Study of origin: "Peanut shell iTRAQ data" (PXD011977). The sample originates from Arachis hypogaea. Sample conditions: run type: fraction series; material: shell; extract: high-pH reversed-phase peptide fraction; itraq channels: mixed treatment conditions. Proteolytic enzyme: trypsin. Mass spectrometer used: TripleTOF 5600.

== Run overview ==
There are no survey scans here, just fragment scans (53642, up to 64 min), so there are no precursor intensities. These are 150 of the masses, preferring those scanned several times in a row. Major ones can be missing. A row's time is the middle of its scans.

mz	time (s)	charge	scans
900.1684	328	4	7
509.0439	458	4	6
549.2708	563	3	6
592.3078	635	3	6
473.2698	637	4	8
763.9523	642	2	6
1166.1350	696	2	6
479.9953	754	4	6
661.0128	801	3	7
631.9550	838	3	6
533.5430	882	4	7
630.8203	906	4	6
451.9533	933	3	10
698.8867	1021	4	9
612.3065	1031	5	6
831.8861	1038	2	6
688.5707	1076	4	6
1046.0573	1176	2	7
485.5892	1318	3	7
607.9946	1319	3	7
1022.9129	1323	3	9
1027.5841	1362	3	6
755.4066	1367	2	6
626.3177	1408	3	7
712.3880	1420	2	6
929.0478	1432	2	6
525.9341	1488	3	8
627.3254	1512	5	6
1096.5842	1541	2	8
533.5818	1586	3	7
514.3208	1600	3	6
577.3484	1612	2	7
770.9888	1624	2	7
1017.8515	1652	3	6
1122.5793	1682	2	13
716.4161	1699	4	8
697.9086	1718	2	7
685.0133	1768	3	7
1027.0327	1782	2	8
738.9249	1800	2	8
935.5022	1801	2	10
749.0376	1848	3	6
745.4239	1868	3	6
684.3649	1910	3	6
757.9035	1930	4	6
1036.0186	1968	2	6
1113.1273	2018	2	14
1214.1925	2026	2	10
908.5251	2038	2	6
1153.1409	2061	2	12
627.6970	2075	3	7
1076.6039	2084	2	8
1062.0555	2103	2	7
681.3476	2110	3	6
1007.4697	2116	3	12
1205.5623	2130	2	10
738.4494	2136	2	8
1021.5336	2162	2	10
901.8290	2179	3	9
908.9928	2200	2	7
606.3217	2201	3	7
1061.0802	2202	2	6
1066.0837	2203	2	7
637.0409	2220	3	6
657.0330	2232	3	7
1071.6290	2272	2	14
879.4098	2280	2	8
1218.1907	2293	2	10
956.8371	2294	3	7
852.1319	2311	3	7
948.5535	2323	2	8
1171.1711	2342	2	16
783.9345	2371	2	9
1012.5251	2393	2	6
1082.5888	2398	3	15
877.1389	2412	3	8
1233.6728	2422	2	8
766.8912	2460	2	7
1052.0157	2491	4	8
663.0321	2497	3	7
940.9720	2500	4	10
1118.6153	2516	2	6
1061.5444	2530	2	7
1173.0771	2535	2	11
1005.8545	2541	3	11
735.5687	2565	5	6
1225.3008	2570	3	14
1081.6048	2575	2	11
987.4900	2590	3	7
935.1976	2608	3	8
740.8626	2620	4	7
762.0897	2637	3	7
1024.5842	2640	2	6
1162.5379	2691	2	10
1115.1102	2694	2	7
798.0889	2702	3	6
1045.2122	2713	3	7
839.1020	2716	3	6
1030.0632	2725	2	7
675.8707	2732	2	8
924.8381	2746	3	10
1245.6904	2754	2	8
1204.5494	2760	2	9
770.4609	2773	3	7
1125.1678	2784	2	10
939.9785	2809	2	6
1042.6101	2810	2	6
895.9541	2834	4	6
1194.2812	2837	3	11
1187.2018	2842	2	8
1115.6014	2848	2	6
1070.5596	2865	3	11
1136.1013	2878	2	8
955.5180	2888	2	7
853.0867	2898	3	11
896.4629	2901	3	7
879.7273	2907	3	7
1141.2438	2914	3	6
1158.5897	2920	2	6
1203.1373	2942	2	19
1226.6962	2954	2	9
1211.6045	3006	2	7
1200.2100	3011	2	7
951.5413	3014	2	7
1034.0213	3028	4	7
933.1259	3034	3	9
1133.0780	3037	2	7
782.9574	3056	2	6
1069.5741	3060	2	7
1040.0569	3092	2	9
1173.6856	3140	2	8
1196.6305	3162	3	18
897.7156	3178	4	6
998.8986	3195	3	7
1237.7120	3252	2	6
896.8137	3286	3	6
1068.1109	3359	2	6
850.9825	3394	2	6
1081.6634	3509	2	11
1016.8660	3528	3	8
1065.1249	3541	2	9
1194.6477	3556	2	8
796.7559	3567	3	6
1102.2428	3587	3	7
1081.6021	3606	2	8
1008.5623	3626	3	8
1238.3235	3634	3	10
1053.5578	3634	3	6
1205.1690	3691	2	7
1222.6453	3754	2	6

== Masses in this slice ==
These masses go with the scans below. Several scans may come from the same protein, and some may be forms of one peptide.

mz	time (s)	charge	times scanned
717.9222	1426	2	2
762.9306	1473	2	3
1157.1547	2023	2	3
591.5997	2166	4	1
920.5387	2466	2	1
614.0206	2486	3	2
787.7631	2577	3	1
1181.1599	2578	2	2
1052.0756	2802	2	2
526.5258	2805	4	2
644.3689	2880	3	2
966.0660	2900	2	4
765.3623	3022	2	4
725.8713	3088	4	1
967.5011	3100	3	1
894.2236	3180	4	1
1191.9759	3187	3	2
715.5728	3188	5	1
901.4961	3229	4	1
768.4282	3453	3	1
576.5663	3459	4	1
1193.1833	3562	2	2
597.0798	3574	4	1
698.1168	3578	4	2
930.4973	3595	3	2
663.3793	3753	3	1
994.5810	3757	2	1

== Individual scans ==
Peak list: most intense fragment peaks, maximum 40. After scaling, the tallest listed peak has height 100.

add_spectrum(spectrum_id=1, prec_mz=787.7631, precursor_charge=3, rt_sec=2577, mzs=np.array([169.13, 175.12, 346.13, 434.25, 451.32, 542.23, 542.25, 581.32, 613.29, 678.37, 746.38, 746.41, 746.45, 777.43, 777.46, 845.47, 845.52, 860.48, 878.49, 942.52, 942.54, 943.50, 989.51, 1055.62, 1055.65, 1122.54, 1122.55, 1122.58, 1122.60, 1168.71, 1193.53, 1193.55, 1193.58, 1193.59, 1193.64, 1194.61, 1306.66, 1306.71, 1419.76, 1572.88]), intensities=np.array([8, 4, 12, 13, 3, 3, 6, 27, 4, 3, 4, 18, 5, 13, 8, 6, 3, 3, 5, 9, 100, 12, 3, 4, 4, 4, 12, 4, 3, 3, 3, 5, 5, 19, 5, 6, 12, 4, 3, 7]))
Best candidate: [+304.2054]-EFPVTEDALLPVGTSLNVR
Confidence: confident
Protein: Large ribosomal subunit protein uL3m (Ahy_A07g031051, A0A445C2R6)
Peaks accounted for: y1 175.12, b1 434.25, b2 581.32, b3 678.37, y7 746.41, b4 777.43, y8 845.47, b5-H2O 860.48, b5 878.49, y9 942.54, b6-H2O 989.51, y10 1055.62, b7 1122.55, y11 1168.71, b8 1193.59, b9 1306.71, b10 1419.76

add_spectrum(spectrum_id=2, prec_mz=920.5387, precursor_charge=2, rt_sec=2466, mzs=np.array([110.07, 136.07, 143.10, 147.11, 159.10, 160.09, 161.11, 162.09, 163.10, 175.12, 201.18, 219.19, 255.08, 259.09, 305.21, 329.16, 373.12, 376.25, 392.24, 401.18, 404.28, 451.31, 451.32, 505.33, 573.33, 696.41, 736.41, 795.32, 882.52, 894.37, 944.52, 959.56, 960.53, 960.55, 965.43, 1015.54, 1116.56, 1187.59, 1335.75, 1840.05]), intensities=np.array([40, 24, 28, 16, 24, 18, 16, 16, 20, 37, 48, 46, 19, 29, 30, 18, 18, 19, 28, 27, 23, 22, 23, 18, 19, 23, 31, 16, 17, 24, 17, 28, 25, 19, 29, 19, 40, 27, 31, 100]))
Best candidate: [+304.2054]-SITYITGSQLLALR
Confidence: probable
Protein: arsenate reductase (glutathione/glutaredoxin) (Ahy_A06g028494, A0A445CR68)
Peaks accounted for: Y immonium 136.07, y1 175.12, intact tag 305.21, b1 392.24, b2 505.33, b5 882.52, y12 1335.75

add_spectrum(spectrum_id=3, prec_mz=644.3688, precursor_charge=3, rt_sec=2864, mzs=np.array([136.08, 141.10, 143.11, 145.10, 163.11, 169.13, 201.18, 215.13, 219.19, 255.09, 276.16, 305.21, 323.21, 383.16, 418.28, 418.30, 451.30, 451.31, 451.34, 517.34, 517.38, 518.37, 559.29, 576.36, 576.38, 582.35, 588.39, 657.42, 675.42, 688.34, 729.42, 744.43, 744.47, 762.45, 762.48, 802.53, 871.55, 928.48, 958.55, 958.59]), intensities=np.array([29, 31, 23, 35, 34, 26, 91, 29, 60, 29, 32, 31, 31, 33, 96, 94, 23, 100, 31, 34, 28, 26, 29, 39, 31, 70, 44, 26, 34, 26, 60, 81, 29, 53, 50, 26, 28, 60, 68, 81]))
Best candidate: [+304.2054]-LVASSPVMLFMK[+304.2054]
Confidence: confident
Protein: Thioredoxin domain-containing protein (Ahy_A03g011579, A0A445DR51)
Peaks accounted for: intact tag 305.21, b1 418.30, y1 451.31, y2 582.35, b3 588.39, b4-H2O 657.42, b4 675.42, y3 729.42, b5-H2O 744.47, b5 762.48, b7 958.59

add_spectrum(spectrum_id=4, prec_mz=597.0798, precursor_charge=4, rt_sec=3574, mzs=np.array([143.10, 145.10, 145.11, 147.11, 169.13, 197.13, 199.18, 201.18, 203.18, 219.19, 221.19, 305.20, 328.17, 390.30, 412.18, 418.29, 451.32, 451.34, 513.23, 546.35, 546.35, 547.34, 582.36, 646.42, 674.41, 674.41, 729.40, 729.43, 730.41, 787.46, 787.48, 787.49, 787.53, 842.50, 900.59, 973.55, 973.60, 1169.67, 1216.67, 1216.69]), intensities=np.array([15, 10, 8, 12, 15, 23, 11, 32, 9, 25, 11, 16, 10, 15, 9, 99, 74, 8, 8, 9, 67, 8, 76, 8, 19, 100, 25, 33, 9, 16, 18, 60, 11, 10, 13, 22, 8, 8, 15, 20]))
Best candidate: [+304.2054]-LQQLIDSNPVMLFMK[+304.2054]
Confidence: confident
Protein: Thioredoxin domain-containing protein (Ahy_A03g011579, A0A445DR51)
Peaks accounted for: internal PV-CO 169.13, internal PV 197.13, a1 390.30, b1 418.29, y1 451.32, b2 546.35, y2 582.36, a3 646.42, b3 674.41, y3 729.43, b4 787.49, y4 842.50, b5 900.59, y5 973.55, y7 1169.67, b8 1216.69

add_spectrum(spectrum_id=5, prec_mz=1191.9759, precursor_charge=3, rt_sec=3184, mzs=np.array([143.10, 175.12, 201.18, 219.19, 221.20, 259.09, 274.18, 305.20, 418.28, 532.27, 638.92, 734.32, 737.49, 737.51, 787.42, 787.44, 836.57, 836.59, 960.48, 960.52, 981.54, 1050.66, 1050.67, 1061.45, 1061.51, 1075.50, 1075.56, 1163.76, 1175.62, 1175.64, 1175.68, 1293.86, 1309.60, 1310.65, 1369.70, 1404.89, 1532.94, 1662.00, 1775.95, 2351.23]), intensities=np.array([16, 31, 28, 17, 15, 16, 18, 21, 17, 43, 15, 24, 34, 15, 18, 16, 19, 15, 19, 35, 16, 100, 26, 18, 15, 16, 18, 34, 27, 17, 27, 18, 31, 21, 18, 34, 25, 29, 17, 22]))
Best candidate: [+304.2054]-K[+304.2054]VVDILQQENVNFESFDILSDEEVR
Confidence: confident
Protein: Thioredoxin domain-containing protein (Ahy_A03g011579, A0A445DR51)
Peaks accounted for: y1 175.12, y2 274.18, y4 532.27, b6^2 638.92, y6 734.32, b1 737.51, b2 836.59, y8 960.48, b4 1050.67, y9 1075.50, b5 1163.76, y11 1309.60, b7 1404.89, b8 1532.94, b9 1662.00

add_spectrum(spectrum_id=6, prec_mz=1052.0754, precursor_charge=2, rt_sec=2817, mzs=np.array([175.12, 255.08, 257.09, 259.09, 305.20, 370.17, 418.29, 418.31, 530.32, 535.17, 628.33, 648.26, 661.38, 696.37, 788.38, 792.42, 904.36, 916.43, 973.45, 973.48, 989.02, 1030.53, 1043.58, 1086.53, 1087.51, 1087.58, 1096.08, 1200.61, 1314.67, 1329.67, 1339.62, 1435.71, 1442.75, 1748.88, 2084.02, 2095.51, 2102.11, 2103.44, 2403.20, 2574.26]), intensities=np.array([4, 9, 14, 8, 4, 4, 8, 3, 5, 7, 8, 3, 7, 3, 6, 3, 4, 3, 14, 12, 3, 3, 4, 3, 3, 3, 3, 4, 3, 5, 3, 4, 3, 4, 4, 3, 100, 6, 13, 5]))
Best candidate: [+304.2054]-IENIEGLTHFDEILR
Confidence: probable
Protein: a variant or close relative of Pyruvate kinase (Ahy_B09g098675, A0A444XSJ2)
Peaks accounted for: y1 175.12, y5-NH3 628.33, b3 661.38, y6 792.42, y8 1030.53, p-NH3^2 1043.58, y11 1329.67, y12 1442.75

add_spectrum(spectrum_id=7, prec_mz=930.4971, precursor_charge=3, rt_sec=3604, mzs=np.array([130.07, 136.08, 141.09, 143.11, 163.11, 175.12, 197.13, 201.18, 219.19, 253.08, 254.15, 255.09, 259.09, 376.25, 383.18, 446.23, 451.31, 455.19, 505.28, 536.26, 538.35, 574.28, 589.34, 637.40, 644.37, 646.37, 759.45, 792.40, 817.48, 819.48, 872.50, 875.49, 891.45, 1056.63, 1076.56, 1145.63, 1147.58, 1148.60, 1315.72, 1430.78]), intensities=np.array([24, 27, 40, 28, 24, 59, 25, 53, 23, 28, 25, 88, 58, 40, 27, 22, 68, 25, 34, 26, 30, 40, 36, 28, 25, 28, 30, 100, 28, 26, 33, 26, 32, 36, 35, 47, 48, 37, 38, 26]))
Best candidate: [+304.2054]-AEATDVANAVLDGSDAILLGAETLR
Confidence: probable
Protein: Pyruvate kinase (Ahy_B09g098675, A0A444XSJ2)
Peaks accounted for: y1 175.12, b1 376.25, y5 589.34, y7 759.45, b5 792.40, y10 1056.63, b8 1076.56, b9 1147.58, y13 1315.72, y14 1430.78

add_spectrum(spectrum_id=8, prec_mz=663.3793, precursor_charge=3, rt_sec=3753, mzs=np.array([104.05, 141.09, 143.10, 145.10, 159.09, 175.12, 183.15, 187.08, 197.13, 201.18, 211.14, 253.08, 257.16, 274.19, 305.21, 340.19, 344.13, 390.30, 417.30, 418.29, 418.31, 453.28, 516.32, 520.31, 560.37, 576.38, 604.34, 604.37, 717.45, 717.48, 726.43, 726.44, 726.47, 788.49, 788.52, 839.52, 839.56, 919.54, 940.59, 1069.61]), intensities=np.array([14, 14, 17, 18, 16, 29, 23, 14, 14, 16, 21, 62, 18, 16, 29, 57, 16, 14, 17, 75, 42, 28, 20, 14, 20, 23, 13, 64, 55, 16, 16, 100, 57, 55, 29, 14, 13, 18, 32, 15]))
Best candidate: [+304.2054]-LWLAMETLPLELVR
Confidence: confident
Protein: Vacuolar protein sorting-associated protein 26C (Ahy_B05g075351, A0A444Z112)
Peaks accounted for: M immonium 104.05, W immonium 159.09, y1 175.12, internal LP 211.14, y2-NH3 257.16, y2 274.19, intact tag 305.21, a1 390.30, b1 418.29, a2 576.38, b2 604.37, b3 717.45, y6 726.44, b4 788.49, y7 839.52, b5 919.54, y8 940.59, y9 1069.61

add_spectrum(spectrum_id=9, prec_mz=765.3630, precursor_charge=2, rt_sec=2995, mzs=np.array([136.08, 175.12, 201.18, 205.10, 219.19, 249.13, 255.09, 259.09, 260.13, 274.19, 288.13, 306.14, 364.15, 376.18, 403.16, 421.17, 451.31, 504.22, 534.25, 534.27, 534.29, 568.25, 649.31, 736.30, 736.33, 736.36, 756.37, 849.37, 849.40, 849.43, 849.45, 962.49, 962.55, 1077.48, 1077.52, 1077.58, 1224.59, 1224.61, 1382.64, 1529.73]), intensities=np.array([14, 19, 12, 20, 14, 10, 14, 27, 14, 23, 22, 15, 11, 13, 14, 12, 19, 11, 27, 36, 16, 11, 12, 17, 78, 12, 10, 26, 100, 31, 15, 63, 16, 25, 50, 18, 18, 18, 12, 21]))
Best candidate: FGTFDILSDMEVR
Confidence: confident
Protein: Thioredoxin domain-containing protein (Ahy_A03g011579, A0A445DR51)
Peaks accounted for: y1 175.12, b2 205.10, y2 274.19, b3-H2O 288.13, b3 306.14, internal FDI 376.18, y4 534.27, b5 568.25, y5 649.31, y6 736.33, p-H2O^2 756.37, y7 849.40, y8 962.49, y9 1077.52, y10 1224.59, y12 1382.64, p 1529.73

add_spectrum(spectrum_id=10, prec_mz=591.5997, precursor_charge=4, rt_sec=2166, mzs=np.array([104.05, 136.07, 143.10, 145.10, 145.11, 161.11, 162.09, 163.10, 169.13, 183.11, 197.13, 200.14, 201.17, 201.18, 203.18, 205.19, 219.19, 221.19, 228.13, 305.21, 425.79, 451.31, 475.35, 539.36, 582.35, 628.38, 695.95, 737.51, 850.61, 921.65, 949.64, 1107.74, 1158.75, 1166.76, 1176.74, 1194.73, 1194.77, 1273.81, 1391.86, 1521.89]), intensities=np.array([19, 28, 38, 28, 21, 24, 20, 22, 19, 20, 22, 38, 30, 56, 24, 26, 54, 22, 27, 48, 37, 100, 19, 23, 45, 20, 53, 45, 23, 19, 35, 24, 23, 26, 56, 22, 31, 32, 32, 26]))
Relative to scan 3, the neutral mass is about 432.29 Da heavier. Recurring here: that scan's y1 and y2. Shifted by that mass: scan 3's b5 to 1194.77 (b6 here).
Best candidate: [+304.2054]-K[+304.2054]LVASSPVMLFMK[+304.2054]
Confidence: confident
Protein: Thioredoxin domain-containing protein (Ahy_A03g011579, A0A445DR51)
Peaks accounted for: M immonium 104.05, intact tag 305.21, b2^2 425.79, y1 451.31, b3^2 475.35, y2 582.35, b8^2 695.95, b1 737.51, b2 850.61, a3 921.65, b5 1107.74, b6-H2O 1176.74, b6 1194.77, b7-H2O 1273.81

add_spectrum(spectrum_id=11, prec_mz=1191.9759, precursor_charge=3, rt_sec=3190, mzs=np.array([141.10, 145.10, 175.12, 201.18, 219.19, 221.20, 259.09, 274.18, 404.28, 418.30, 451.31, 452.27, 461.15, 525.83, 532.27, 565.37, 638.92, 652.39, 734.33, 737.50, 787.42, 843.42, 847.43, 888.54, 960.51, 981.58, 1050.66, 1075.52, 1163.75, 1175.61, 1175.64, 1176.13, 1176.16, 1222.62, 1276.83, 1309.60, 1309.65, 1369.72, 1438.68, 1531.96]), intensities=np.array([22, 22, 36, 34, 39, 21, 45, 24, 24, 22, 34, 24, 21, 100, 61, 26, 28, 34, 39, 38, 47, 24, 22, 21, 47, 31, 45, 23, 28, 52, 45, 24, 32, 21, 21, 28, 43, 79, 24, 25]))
The same precursor as scan 5 and at about the same time. Recurring here: that scan's b1, b4, b5, b6^2, y1, y4, y6 and y9.
Best candidate: [+304.2054]-K[+304.2054]VVDILQQENVNFESFDILSDEEVR
Confidence: confident
Protein: Thioredoxin domain-containing protein (Ahy_A03g011579, A0A445DR51)
Peaks accounted for: y1 175.12, b4^2 525.83, y4 532.27, b6^2 638.92, y6 734.33, b1 737.50, b10^2 888.54, y8 960.51, b4 1050.66, y9 1075.52, b5 1163.75, y10 1222.62, b6 1276.83, y11 1309.65, y12 1438.68

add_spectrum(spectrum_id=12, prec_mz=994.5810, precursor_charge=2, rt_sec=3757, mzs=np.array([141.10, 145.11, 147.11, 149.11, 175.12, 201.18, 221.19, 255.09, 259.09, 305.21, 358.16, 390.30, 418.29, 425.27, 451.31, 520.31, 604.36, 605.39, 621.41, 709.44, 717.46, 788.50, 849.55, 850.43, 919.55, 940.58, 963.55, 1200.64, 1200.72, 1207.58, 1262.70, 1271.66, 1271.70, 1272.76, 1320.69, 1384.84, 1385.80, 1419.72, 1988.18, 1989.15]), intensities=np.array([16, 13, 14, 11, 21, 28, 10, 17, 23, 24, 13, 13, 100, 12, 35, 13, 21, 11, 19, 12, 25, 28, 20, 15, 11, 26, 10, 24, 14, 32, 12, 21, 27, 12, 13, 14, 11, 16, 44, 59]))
Same neutral mass as scan 8, in a different charge state and at about the same time. Recurring here: that scan's b1, b2, b3, b4, b5, y1 and y8.
Best candidate: [+304.2054]-LWLAMETLPLELVR
Confidence: confident
Protein: Vacuolar protein sorting-associated protein 26C (Ahy_B05g075351, A0A444Z112)
Peaks accounted for: y1 175.12, intact tag 305.21, a1 390.30, b1 418.29, internal TLPL 425.27, b2 604.36, b3 717.46, b4 788.50, b5 919.55, y8 940.58, b8 1262.70, y11 1271.70

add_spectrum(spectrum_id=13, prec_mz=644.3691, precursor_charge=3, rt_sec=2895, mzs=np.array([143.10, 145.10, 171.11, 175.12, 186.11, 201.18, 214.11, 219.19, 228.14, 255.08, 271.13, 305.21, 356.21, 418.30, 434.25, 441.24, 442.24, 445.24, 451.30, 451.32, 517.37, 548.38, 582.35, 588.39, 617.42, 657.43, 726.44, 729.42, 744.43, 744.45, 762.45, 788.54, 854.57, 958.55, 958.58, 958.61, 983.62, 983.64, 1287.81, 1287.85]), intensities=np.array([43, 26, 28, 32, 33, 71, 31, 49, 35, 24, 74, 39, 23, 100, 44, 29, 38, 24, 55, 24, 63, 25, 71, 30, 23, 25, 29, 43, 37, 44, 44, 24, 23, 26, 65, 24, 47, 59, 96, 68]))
The same precursor as scan 3. Shared peaks include scan 3's b1, b3, b7, y1, y2 and y3.
Best candidate: [+304.2054]-LVASSPVMLFMK[+304.2054]
Confidence: confident
Protein: Thioredoxin domain-containing protein (Ahy_A03g011579, A0A445DR51)
Peaks accounted for: intact tag 305.21, b1 418.30, y1 451.32, b2 517.37, y2 582.35, b3 588.39, b4-H2O 657.43, y3 729.42, b5-H2O 744.45, b5 762.45, b7 958.58

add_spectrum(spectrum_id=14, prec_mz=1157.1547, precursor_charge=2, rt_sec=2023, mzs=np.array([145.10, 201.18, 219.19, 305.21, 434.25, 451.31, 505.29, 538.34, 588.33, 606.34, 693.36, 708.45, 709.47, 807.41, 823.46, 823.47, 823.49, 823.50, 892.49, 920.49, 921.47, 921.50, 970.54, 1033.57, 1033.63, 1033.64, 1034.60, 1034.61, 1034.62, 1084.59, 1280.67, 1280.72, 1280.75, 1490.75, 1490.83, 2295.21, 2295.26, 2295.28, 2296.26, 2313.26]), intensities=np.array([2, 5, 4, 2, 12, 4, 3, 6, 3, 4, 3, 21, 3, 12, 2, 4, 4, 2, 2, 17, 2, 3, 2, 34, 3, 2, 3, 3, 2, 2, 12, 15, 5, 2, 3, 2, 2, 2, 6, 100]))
Best candidate: [+304.2054]-EATSNLLPVNFN[+0.9840]GLSK[+304.2054]
Confidence: probable
Protein: a variant or close relative of Pyruvate kinase (Ahy_B09g098675, A0A444XSJ2)
Peaks accounted for: intact tag 305.21, b1 434.25, y1 451.31, b2 505.29, y2 538.34, b3-H2O 588.33, b3 606.34, b4 693.36, y4 708.45, b5 807.41, y5 823.49, b6 920.49, y6 970.54, b7 1033.57, y7 1084.59, y9 1280.72, b11 1490.83, p 2313.26

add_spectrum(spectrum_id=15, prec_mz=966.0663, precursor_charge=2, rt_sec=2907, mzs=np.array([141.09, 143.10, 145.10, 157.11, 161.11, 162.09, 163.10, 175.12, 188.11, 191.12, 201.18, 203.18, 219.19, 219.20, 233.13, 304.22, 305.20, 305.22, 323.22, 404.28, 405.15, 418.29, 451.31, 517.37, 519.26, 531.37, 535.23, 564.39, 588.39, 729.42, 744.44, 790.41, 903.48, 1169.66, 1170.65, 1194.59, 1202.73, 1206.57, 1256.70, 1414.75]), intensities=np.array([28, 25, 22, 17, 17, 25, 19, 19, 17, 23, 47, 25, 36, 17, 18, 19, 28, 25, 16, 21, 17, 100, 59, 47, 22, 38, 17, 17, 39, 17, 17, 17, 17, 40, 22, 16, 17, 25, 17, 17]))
The same neutral mass as scan 13, in a different charge state and at about the same time. Shared peaks include scan 13's b1, b2, b3, y1 and y3.
Best candidate: [+304.2054]-LVASSPVMLFMK[+304.2054]
Confidence: confident
Protein: Thioredoxin domain-containing protein (Ahy_A03g011579, A0A445DR51)
Peaks accounted for: b1 418.29, y1 451.31, b2 517.37, b3 588.39, y3 729.42, b5-H2O 744.44, y7 1169.66, b9 1202.73, y8 1256.70, y10 1414.75

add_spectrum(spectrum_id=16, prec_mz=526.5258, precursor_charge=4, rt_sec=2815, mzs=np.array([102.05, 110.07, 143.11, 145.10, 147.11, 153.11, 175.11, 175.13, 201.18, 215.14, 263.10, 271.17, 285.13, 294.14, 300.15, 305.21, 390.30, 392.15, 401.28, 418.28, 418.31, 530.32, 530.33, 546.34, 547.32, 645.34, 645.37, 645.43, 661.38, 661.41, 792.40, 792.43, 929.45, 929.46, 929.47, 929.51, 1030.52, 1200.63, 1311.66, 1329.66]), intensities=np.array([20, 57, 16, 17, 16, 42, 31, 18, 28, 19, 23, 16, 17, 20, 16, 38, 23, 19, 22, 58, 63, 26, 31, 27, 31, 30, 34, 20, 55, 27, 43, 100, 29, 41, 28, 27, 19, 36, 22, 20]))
Same neutral mass as scan 6, at another charge and at about the same time. The peaks in common include that scan's b3, y1, y6, y8 and y11.
Best candidate: [+304.2054]-IENIEGLTHFDEILR
Confidence: confident
Protein: a variant or close relative of Pyruvate kinase (Ahy_B09g098675, A0A444XSJ2)
Peaks accounted for: E immonium 102.05, H immonium 110.07, y1 175.11, y2-NH3 271.17, internal IEG 300.15, intact tag 305.21, a1 390.30, y3 401.28, y4 530.33, y5 645.34, b3 661.38, y6 792.43, y7 929.47, y8 1030.52, y10 1200.63, y11-H2O 1311.66, y11 1329.66

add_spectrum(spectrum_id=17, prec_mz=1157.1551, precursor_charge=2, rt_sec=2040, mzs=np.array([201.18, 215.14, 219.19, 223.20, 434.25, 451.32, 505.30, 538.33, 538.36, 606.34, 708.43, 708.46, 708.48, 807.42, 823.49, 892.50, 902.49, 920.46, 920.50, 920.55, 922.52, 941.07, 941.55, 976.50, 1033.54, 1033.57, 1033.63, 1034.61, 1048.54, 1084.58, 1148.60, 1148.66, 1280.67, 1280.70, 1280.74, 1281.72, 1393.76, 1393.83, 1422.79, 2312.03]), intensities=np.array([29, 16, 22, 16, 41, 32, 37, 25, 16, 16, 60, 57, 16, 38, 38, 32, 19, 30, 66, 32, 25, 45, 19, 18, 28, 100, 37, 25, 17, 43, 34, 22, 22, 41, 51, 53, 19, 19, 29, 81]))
The same precursor as scan 14 and at about the same time. Shared peaks include scan 14's b6, b7, y1, y2, y4, y5, y7 and y9.
Best candidate: [+304.2054]-EATSNLLPVNFN[+0.9840]GLSK[+304.2054]
Confidence: probable
Protein: a variant or close relative of Pyruvate kinase (Ahy_B09g098675, A0A444XSJ2)
Peaks accounted for: b1 434.25, y1 451.32, b2 505.30, y2 538.36, b3 606.34, y4 708.46, b5 807.42, y5 823.49, a6 892.50, b6-H2O 902.49, b6 920.50, b7 1033.57, y7 1084.58, y9 1280.70, y10 1393.83

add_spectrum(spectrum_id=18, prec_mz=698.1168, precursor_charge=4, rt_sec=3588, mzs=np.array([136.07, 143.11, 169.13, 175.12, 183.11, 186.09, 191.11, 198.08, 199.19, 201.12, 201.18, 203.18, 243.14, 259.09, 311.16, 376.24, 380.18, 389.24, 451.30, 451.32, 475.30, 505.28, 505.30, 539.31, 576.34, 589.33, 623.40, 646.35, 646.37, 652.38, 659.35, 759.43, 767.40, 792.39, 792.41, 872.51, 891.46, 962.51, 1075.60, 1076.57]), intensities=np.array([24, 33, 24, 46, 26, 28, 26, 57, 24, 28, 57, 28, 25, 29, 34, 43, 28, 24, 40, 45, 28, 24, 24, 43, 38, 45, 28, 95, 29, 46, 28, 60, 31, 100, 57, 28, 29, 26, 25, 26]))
Same neutral mass as scan 7, at another charge and at about the same time. Recurring here: that scan's b1, b5, b8, y1, y5 and y7.
Best candidate: [+304.2054]-AEATDVANAVLDGSDAILLGAETLR
Confidence: confident
Protein: Pyruvate kinase (Ahy_B09g098675, A0A444XSJ2)
Peaks accounted for: y1 175.12, b1 376.24, y3 389.24, b2 505.30, b3 576.34, y5 589.33, y6 646.35, y7 759.43, b5 792.41, y8 872.51, b6 891.46, b7 962.51, b8 1076.57

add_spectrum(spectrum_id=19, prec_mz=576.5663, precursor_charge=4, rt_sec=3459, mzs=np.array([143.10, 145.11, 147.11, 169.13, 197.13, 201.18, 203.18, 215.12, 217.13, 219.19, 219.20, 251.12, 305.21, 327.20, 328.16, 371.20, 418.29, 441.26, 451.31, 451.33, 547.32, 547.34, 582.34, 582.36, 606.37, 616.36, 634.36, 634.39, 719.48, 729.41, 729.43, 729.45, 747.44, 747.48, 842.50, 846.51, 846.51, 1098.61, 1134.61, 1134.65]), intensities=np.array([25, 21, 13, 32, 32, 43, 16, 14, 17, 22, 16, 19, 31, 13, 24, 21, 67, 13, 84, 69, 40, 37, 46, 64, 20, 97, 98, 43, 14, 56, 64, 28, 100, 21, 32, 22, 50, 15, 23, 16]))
Best candidate: [+304.2054]-LESLVNSSPVMLFMK[+304.2054]
Confidence: confident
Protein: Thioredoxin domain-containing protein (Ahy_A03g011579, A0A445DR51)
Peaks accounted for: internal PV-CO 169.13, internal PV 197.13, intact tag 305.21, internal LVN 327.20, b1 418.29, y1 451.33, b2 547.34, y2 582.36, a3 606.37, b3-H2O 616.36, b3 634.36, y3 729.43, b4-H2O 729.45, b4 747.44, y4 842.50, b5 846.51, b8 1134.61

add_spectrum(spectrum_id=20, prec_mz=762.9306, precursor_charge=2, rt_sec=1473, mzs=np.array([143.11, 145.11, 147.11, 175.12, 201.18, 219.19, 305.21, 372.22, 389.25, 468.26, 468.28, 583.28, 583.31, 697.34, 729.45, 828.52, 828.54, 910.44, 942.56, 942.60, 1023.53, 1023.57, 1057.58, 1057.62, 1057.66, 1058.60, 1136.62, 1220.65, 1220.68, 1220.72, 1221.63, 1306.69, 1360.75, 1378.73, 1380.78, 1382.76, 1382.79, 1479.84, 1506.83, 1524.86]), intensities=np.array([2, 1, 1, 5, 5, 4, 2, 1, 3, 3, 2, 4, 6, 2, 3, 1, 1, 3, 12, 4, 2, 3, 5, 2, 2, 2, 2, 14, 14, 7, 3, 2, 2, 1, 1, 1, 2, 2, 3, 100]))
Best candidate: [+304.2054]-YDNVNLITIR
Confidence: confident
Protein: Isopropylmalate dehydrogenase-like domain-containing protein (Ahy_A07g036075, A0A445CF62)
Peaks accounted for: y1 175.12, y3-NH3 372.22, y3 389.25, b1 468.28, b2 583.31, b3 697.34, y6 729.45, y7 828.52, b5 910.44, y8 942.56, b6 1023.53, y9 1057.62, b7 1136.62, b8-NH3 1220.65, p 1524.86

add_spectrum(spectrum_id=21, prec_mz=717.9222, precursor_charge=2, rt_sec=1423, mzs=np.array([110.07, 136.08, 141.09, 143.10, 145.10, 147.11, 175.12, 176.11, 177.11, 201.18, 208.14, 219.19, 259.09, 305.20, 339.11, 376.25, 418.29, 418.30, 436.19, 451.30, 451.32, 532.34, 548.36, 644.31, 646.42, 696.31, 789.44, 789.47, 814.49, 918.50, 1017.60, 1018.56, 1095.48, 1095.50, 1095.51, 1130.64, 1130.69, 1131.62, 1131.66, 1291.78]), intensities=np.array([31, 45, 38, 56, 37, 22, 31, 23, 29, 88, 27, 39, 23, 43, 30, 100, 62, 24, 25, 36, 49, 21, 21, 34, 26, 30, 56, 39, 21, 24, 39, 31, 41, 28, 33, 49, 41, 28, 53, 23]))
Best candidate: [+304.2054]-LVEPAYIAVR
Confidence: probable
Protein: Peptidase A1 domain-containing protein (Ahy_B08g090003, A0A444XZC8)
Peaks accounted for: Y immonium 136.08, y1 175.12, b1 418.30, b3 646.42, y7 789.47, b5 814.49, y8 918.50, y9 1017.60

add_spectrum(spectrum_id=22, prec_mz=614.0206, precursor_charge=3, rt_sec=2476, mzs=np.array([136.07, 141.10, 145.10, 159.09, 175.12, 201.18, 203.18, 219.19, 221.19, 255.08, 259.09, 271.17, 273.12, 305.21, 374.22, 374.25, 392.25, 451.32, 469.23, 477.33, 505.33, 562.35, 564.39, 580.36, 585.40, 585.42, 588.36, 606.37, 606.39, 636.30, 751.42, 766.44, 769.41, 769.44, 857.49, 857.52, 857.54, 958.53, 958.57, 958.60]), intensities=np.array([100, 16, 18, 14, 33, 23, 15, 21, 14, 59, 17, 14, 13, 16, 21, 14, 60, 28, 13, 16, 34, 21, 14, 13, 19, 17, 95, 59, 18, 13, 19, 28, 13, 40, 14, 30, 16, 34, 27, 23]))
Same neutral mass as scan 2, in a different charge state and at about the same time. The peaks in common include scan 2's b1, b2 and y1.
Best candidate: [+304.2054]-SITYITGSQLLALR
Confidence: confident
Protein: arsenate reductase (glutathione/glutaredoxin) (Ahy_A06g028494, A0A445CR68)
Peaks accounted for: Y immonium 136.07, y1 175.12, y2-NH3 271.17, b1 392.25, a2 477.33, b2 505.33, y5 585.40, b3-H2O 588.36, b3 606.37, b4-H2O 751.42, b4 769.44, y8 857.52, y9 958.57

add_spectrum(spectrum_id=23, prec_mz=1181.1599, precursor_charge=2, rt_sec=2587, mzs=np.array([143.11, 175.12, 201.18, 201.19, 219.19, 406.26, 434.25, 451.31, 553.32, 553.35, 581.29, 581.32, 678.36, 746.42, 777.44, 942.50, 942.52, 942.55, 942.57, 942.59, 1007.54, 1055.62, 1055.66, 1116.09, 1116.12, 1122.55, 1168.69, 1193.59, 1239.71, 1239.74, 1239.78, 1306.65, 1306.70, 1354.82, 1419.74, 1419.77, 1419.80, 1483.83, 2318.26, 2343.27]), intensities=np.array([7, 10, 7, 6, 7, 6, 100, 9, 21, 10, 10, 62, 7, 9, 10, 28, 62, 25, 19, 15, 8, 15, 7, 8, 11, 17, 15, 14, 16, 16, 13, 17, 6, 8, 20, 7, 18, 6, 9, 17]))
Same neutral mass as scan 1, in a different charge state and at about the same time. Shared peaks include that scan's b8, b9, b10, y1, y7, y9, y10 and y11.
Best candidate: [+304.2054]-EFPVTEDALLPVGTSLNVR
Confidence: confident
Protein: Large ribosomal subunit protein uL3m (Ahy_A07g031051, A0A445C2R6)
Peaks accounted for: y1 175.12, a1 406.26, b1 434.25, a2 553.32, b2 581.32, b3 678.36, y7 746.42, b4 777.44, y9 942.55, b6 1007.54, y10 1055.62, b7 1122.55, y11 1168.69, b8 1193.59, y12 1239.74, b9 1306.70, b10 1419.77, y14 1483.83

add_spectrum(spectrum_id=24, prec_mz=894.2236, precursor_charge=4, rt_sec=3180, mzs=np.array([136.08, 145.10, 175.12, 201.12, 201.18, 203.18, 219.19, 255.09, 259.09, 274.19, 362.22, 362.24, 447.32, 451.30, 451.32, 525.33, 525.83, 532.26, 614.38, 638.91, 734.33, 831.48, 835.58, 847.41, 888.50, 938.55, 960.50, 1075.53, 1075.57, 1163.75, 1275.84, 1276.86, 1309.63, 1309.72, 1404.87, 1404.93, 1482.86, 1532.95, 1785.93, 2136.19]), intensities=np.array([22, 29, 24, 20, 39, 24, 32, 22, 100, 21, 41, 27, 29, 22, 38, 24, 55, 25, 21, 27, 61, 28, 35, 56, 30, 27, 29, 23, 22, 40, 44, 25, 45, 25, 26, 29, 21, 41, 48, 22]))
The same neutral mass as scan 5, in a different charge state and at about the same time. Recurring here: that scan's b5, b6^2, b8, y1, y2, y4, y6 and y8.
Best candidate: [+304.2054]-K[+304.2054]VVDILQQENVNFESFDILSDEEVR
Confidence: confident
Protein: Thioredoxin domain-containing protein (Ahy_A03g011579, A0A445DR51)
Peaks accounted for: y1 175.12, y2 274.19, b4^2 525.83, y4 532.26, b6^2 638.91, y6 734.33, y7 847.41, b10^2 888.50, y8 960.50, y9 1075.53, b5 1163.75, b6 1276.86, y11 1309.63, b7 1404.93, b8 1532.95, b13 2136.19

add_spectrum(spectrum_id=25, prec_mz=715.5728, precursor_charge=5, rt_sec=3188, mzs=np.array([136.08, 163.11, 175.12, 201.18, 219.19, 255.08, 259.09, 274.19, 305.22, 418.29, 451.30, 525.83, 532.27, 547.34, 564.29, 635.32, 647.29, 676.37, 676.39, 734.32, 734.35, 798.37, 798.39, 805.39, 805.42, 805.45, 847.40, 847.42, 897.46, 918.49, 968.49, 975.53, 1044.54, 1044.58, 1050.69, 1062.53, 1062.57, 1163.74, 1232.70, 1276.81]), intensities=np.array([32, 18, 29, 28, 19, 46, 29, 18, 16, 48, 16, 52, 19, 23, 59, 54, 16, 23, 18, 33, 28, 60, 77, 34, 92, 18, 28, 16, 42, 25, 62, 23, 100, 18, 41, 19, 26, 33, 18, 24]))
The same neutral mass as scan 24, at another charge and at about the same time. Recurring here: scan 24's b4^2, b5, y1, y2, y4, y6 and y7.
Best candidate: [+304.2054]-K[+304.2054]VVDILQQENVNFESFDILSDEEVR
Confidence: probable
Protein: Thioredoxin domain-containing protein (Ahy_A03g011579, A0A445DR51)
Peaks accounted for: y1 175.12, y2 274.19, b4^2 525.83, y4 532.27, y5 647.29, y6 734.32, y7 847.42, b4 1050.69, b5 1163.74, b6 1276.81

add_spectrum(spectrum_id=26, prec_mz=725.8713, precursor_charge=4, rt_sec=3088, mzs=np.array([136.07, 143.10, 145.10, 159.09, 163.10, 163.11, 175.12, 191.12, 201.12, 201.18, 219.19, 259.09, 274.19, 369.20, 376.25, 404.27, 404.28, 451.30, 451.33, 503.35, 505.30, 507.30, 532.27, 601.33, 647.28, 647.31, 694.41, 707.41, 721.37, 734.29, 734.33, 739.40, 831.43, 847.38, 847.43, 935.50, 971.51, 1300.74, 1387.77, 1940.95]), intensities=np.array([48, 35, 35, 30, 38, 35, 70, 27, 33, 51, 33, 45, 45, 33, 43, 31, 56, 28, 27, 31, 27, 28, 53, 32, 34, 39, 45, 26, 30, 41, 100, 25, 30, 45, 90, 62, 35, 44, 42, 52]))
Best candidate: [+304.2054]-VVGALRDEGVSFGSFDILSDEEVR
Confidence: probable
Protein: Thioredoxin domain-containing protein (Ahy_A03g011579, A0A445DR51)
Peaks accounted for: y1 175.12, internal LS 201.12, internal EE 259.09, y2 274.19, b1 404.28, b2 503.35, y4 532.27, b9^2 601.33, y5 647.31, b11^2 694.41, p-H2O^4 721.37, y6 734.33, b14-NH3^2 831.43, y7 847.43, b10 1300.74, b11 1387.77

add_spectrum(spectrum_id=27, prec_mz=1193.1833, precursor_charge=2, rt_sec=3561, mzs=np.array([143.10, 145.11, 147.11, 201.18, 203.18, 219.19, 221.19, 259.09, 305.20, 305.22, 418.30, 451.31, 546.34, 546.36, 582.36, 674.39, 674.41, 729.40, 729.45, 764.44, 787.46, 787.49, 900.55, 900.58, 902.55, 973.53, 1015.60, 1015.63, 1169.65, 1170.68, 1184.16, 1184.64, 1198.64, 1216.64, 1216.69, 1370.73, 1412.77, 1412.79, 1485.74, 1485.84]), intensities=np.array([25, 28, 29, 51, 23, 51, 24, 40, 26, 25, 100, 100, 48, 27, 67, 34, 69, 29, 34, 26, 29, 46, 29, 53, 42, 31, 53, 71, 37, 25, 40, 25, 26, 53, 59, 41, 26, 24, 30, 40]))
Same neutral mass as scan 4, in a different charge state and at about the same time. The peaks in common include that scan's b3, b4, b5, b8, y1, y2, y5 and y7.
Best candidate: [+304.2054]-LQQLIDSNPVMLFMK[+304.2054]
Confidence: confident
Protein: Thioredoxin domain-containing protein (Ahy_A03g011579, A0A445DR51)
Peaks accounted for: b1 418.30, y1 451.31, b2 546.36, y2 582.36, b3 674.41, b4 787.49, b5 900.58, y5 973.53, b6 1015.60, y7 1169.65, p-H2O^2 1184.16, p-NH3^2 1184.64, b8 1216.69, y9 1370.73, b10 1412.79, y10 1485.74

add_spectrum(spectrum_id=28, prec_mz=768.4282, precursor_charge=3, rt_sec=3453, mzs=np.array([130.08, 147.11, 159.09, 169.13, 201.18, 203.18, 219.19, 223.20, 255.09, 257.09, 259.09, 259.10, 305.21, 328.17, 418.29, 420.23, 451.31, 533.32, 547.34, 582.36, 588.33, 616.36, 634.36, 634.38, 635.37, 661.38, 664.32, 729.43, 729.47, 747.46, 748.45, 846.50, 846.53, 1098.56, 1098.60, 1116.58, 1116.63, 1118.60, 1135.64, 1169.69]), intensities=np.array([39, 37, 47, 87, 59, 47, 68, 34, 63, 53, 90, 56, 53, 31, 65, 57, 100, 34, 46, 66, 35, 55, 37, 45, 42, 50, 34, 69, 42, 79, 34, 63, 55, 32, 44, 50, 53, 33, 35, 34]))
The same neutral mass as scan 19, in a different charge state and at about the same time. Recurring here: that scan's b1, b2, b4, b5, y2 and y3.
Best candidate: [+304.2054]-LESLVNSSPVMLFMK[+304.2054]
Confidence: confident
Protein: Thioredoxin domain-containing protein (Ahy_A03g011579, A0A445DR51)
Peaks accounted for: b1 418.29, y1 451.31, b2 547.34, y2 582.36, internal PVMLF 588.33, b3-H2O 616.36, b3 634.38, y3 729.43, b4 747.46, b5 846.53, b8-H2O 1116.63, y7 1169.69

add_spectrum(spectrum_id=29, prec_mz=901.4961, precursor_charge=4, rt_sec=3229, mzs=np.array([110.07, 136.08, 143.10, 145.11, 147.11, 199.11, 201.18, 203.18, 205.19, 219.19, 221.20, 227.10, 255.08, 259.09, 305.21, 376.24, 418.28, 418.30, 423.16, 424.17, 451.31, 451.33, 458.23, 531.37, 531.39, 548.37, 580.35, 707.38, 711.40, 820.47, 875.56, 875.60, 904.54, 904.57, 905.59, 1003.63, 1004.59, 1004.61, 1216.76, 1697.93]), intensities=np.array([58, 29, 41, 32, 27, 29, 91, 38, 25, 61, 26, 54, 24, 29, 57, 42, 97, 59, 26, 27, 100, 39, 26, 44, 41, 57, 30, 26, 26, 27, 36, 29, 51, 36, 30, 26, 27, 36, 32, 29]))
Best candidate: unidentified

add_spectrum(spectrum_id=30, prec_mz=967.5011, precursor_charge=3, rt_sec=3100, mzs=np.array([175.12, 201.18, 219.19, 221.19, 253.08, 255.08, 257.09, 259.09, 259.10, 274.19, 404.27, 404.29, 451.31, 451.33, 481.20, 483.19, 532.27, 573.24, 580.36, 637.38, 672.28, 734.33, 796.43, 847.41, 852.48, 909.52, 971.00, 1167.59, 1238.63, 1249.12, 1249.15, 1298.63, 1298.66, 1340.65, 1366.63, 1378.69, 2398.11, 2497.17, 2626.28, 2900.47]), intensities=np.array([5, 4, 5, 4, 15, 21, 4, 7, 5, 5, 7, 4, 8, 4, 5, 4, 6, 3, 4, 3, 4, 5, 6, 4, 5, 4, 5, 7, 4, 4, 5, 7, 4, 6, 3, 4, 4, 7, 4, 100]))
The same neutral mass as scan 26, in a different charge state and at about the same time. The peaks in common include that scan's y1, y2, y4, y6 and y7.
Best candidate: [+304.2054]-VVGALRDEGVSFGSFDILSDEEVR
Confidence: probable
Protein: Thioredoxin domain-containing protein (Ahy_A03g011579, A0A445DR51)
Peaks accounted for: y1 175.12, y2 274.19, b1 404.27, y4 532.27, y6 734.33, b13^2 796.43, y7 847.41, b16^2 971.00, y23^2 1249.12, y12 1366.63, y22 2398.11, y23 2497.17, p 2900.47

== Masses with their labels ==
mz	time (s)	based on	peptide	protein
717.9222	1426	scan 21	[+304.2054]-LVEPAYIAVR	Peptidase A1 domain-containing protein (A0A444XZC8)
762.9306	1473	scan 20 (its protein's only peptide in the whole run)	[+304.2054]-YDNVNLITIR	Isopropylmalate dehydrogenase-like domain-containing protein (A0A445CF62) (rests on one peptide)
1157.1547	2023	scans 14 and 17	[+304.2054]-EATSNLLPVNFN[+0.9840]GLSK[+304.2054]	a variant or close relative of Pyruvate kinase (A0A444XSJ2)
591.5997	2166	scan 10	[+304.2054]-K[+304.2054]LVASSPVMLFMK[+304.2054]	Thioredoxin domain-containing protein (A0A445DR51)
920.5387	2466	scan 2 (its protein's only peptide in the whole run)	[+304.2054]-SITYITGSQLLALR	arsenate reductase (glutathione/glutaredoxin) (A0A445CR68) (rests on one peptide)
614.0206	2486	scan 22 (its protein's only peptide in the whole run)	[+304.2054]-SITYITGSQLLALR	arsenate reductase (glutathione/glutaredoxin) (A0A445CR68) (rests on one peptide)
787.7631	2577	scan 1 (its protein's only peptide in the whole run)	[+304.2054]-EFPVTEDALLPVGTSLNVR	Large ribosomal subunit protein uL3m (A0A445C2R6) (rests on one peptide)
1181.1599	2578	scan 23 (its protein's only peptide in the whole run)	[+304.2054]-EFPVTEDALLPVGTSLNVR	Large ribosomal subunit protein uL3m (A0A445C2R6) (rests on one peptide)
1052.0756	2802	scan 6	[+304.2054]-IENIEGLTHFDEILR	a variant or close relative of Pyruvate kinase (A0A444XSJ2)
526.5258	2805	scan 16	[+304.2054]-IENIEGLTHFDEILR	a variant or close relative of Pyruvate kinase (A0A444XSJ2)
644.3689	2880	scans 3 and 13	[+304.2054]-LVASSPVMLFMK[+304.2054]	Thioredoxin domain-containing protein (A0A445DR51)
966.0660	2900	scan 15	[+304.2054]-LVASSPVMLFMK[+304.2054]	Thioredoxin domain-containing protein (A0A445DR51)
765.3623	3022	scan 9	FGTFDILSDMEVR	Thioredoxin domain-containing protein (A0A445DR51)
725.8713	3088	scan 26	[+304.2054]-VVGALRDEGVSFGSFDILSDEEVR	Thioredoxin domain-containing protein (A0A445DR51)
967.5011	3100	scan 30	[+304.2054]-VVGALRDEGVSFGSFDILSDEEVR	Thioredoxin domain-containing protein (A0A445DR51)
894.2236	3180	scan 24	[+304.2054]-K[+304.2054]VVDILQQENVNFESFDILSDEEVR	Thioredoxin domain-containing protein (A0A445DR51)
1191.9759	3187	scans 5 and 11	[+304.2054]-K[+304.2054]VVDILQQENVNFESFDILSDEEVR	Thioredoxin domain-containing protein (A0A445DR51)
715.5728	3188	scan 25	[+304.2054]-K[+304.2054]VVDILQQENVNFESFDILSDEEVR	Thioredoxin domain-containing protein (A0A445DR51)
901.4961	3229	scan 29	unassigned	-
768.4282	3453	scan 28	[+304.2054]-LESLVNSSPVMLFMK[+304.2054]	Thioredoxin domain-containing protein (A0A445DR51)
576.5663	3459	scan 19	[+304.2054]-LESLVNSSPVMLFMK[+304.2054]	Thioredoxin domain-containing protein (A0A445DR51)
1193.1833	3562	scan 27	[+304.2054]-LQQLIDSNPVMLFMK[+304.2054]	Thioredoxin domain-containing protein (A0A445DR51)
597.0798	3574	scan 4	[+304.2054]-LQQLIDSNPVMLFMK[+304.2054]	Thioredoxin domain-containing protein (A0A445DR51)
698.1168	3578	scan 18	[+304.2054]-AEATDVANAVLDGSDAILLGAETLR	Pyruvate kinase (A0A444XSJ2)
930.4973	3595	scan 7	[+304.2054]-AEATDVANAVLDGSDAILLGAETLR	Pyruvate kinase (A0A444XSJ2)
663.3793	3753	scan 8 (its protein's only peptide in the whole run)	[+304.2054]-LWLAMETLPLELVR	Vacuolar protein sorting-associated protein 26C (A0A444Z112) (rests on one peptide)
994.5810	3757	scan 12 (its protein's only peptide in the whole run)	[+304.2054]-LWLAMETLPLELVR	Vacuolar protein sorting-associated protein 26C (A0A444Z112) (rests on one peptide)

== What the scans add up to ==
- Scans 3, 4, 5, 9, 10, 11, 13, 15, 19, 24, 25, 26, 27, 28 and 30: 7 peptides of Thioredoxin domain-containing protein (Ahy_A03g011579, A0A445DR51). These scans cover residues 161-175, 200-212, 290-304, 317-341, 399-411 and 425-448 of its 491 residues.
- Scans 6, 7, 14, 16, 17 and 18: 3 peptides of Pyruvate kinase (Ahy_B09g098675, A0A444XSJ2) or of its close relatives.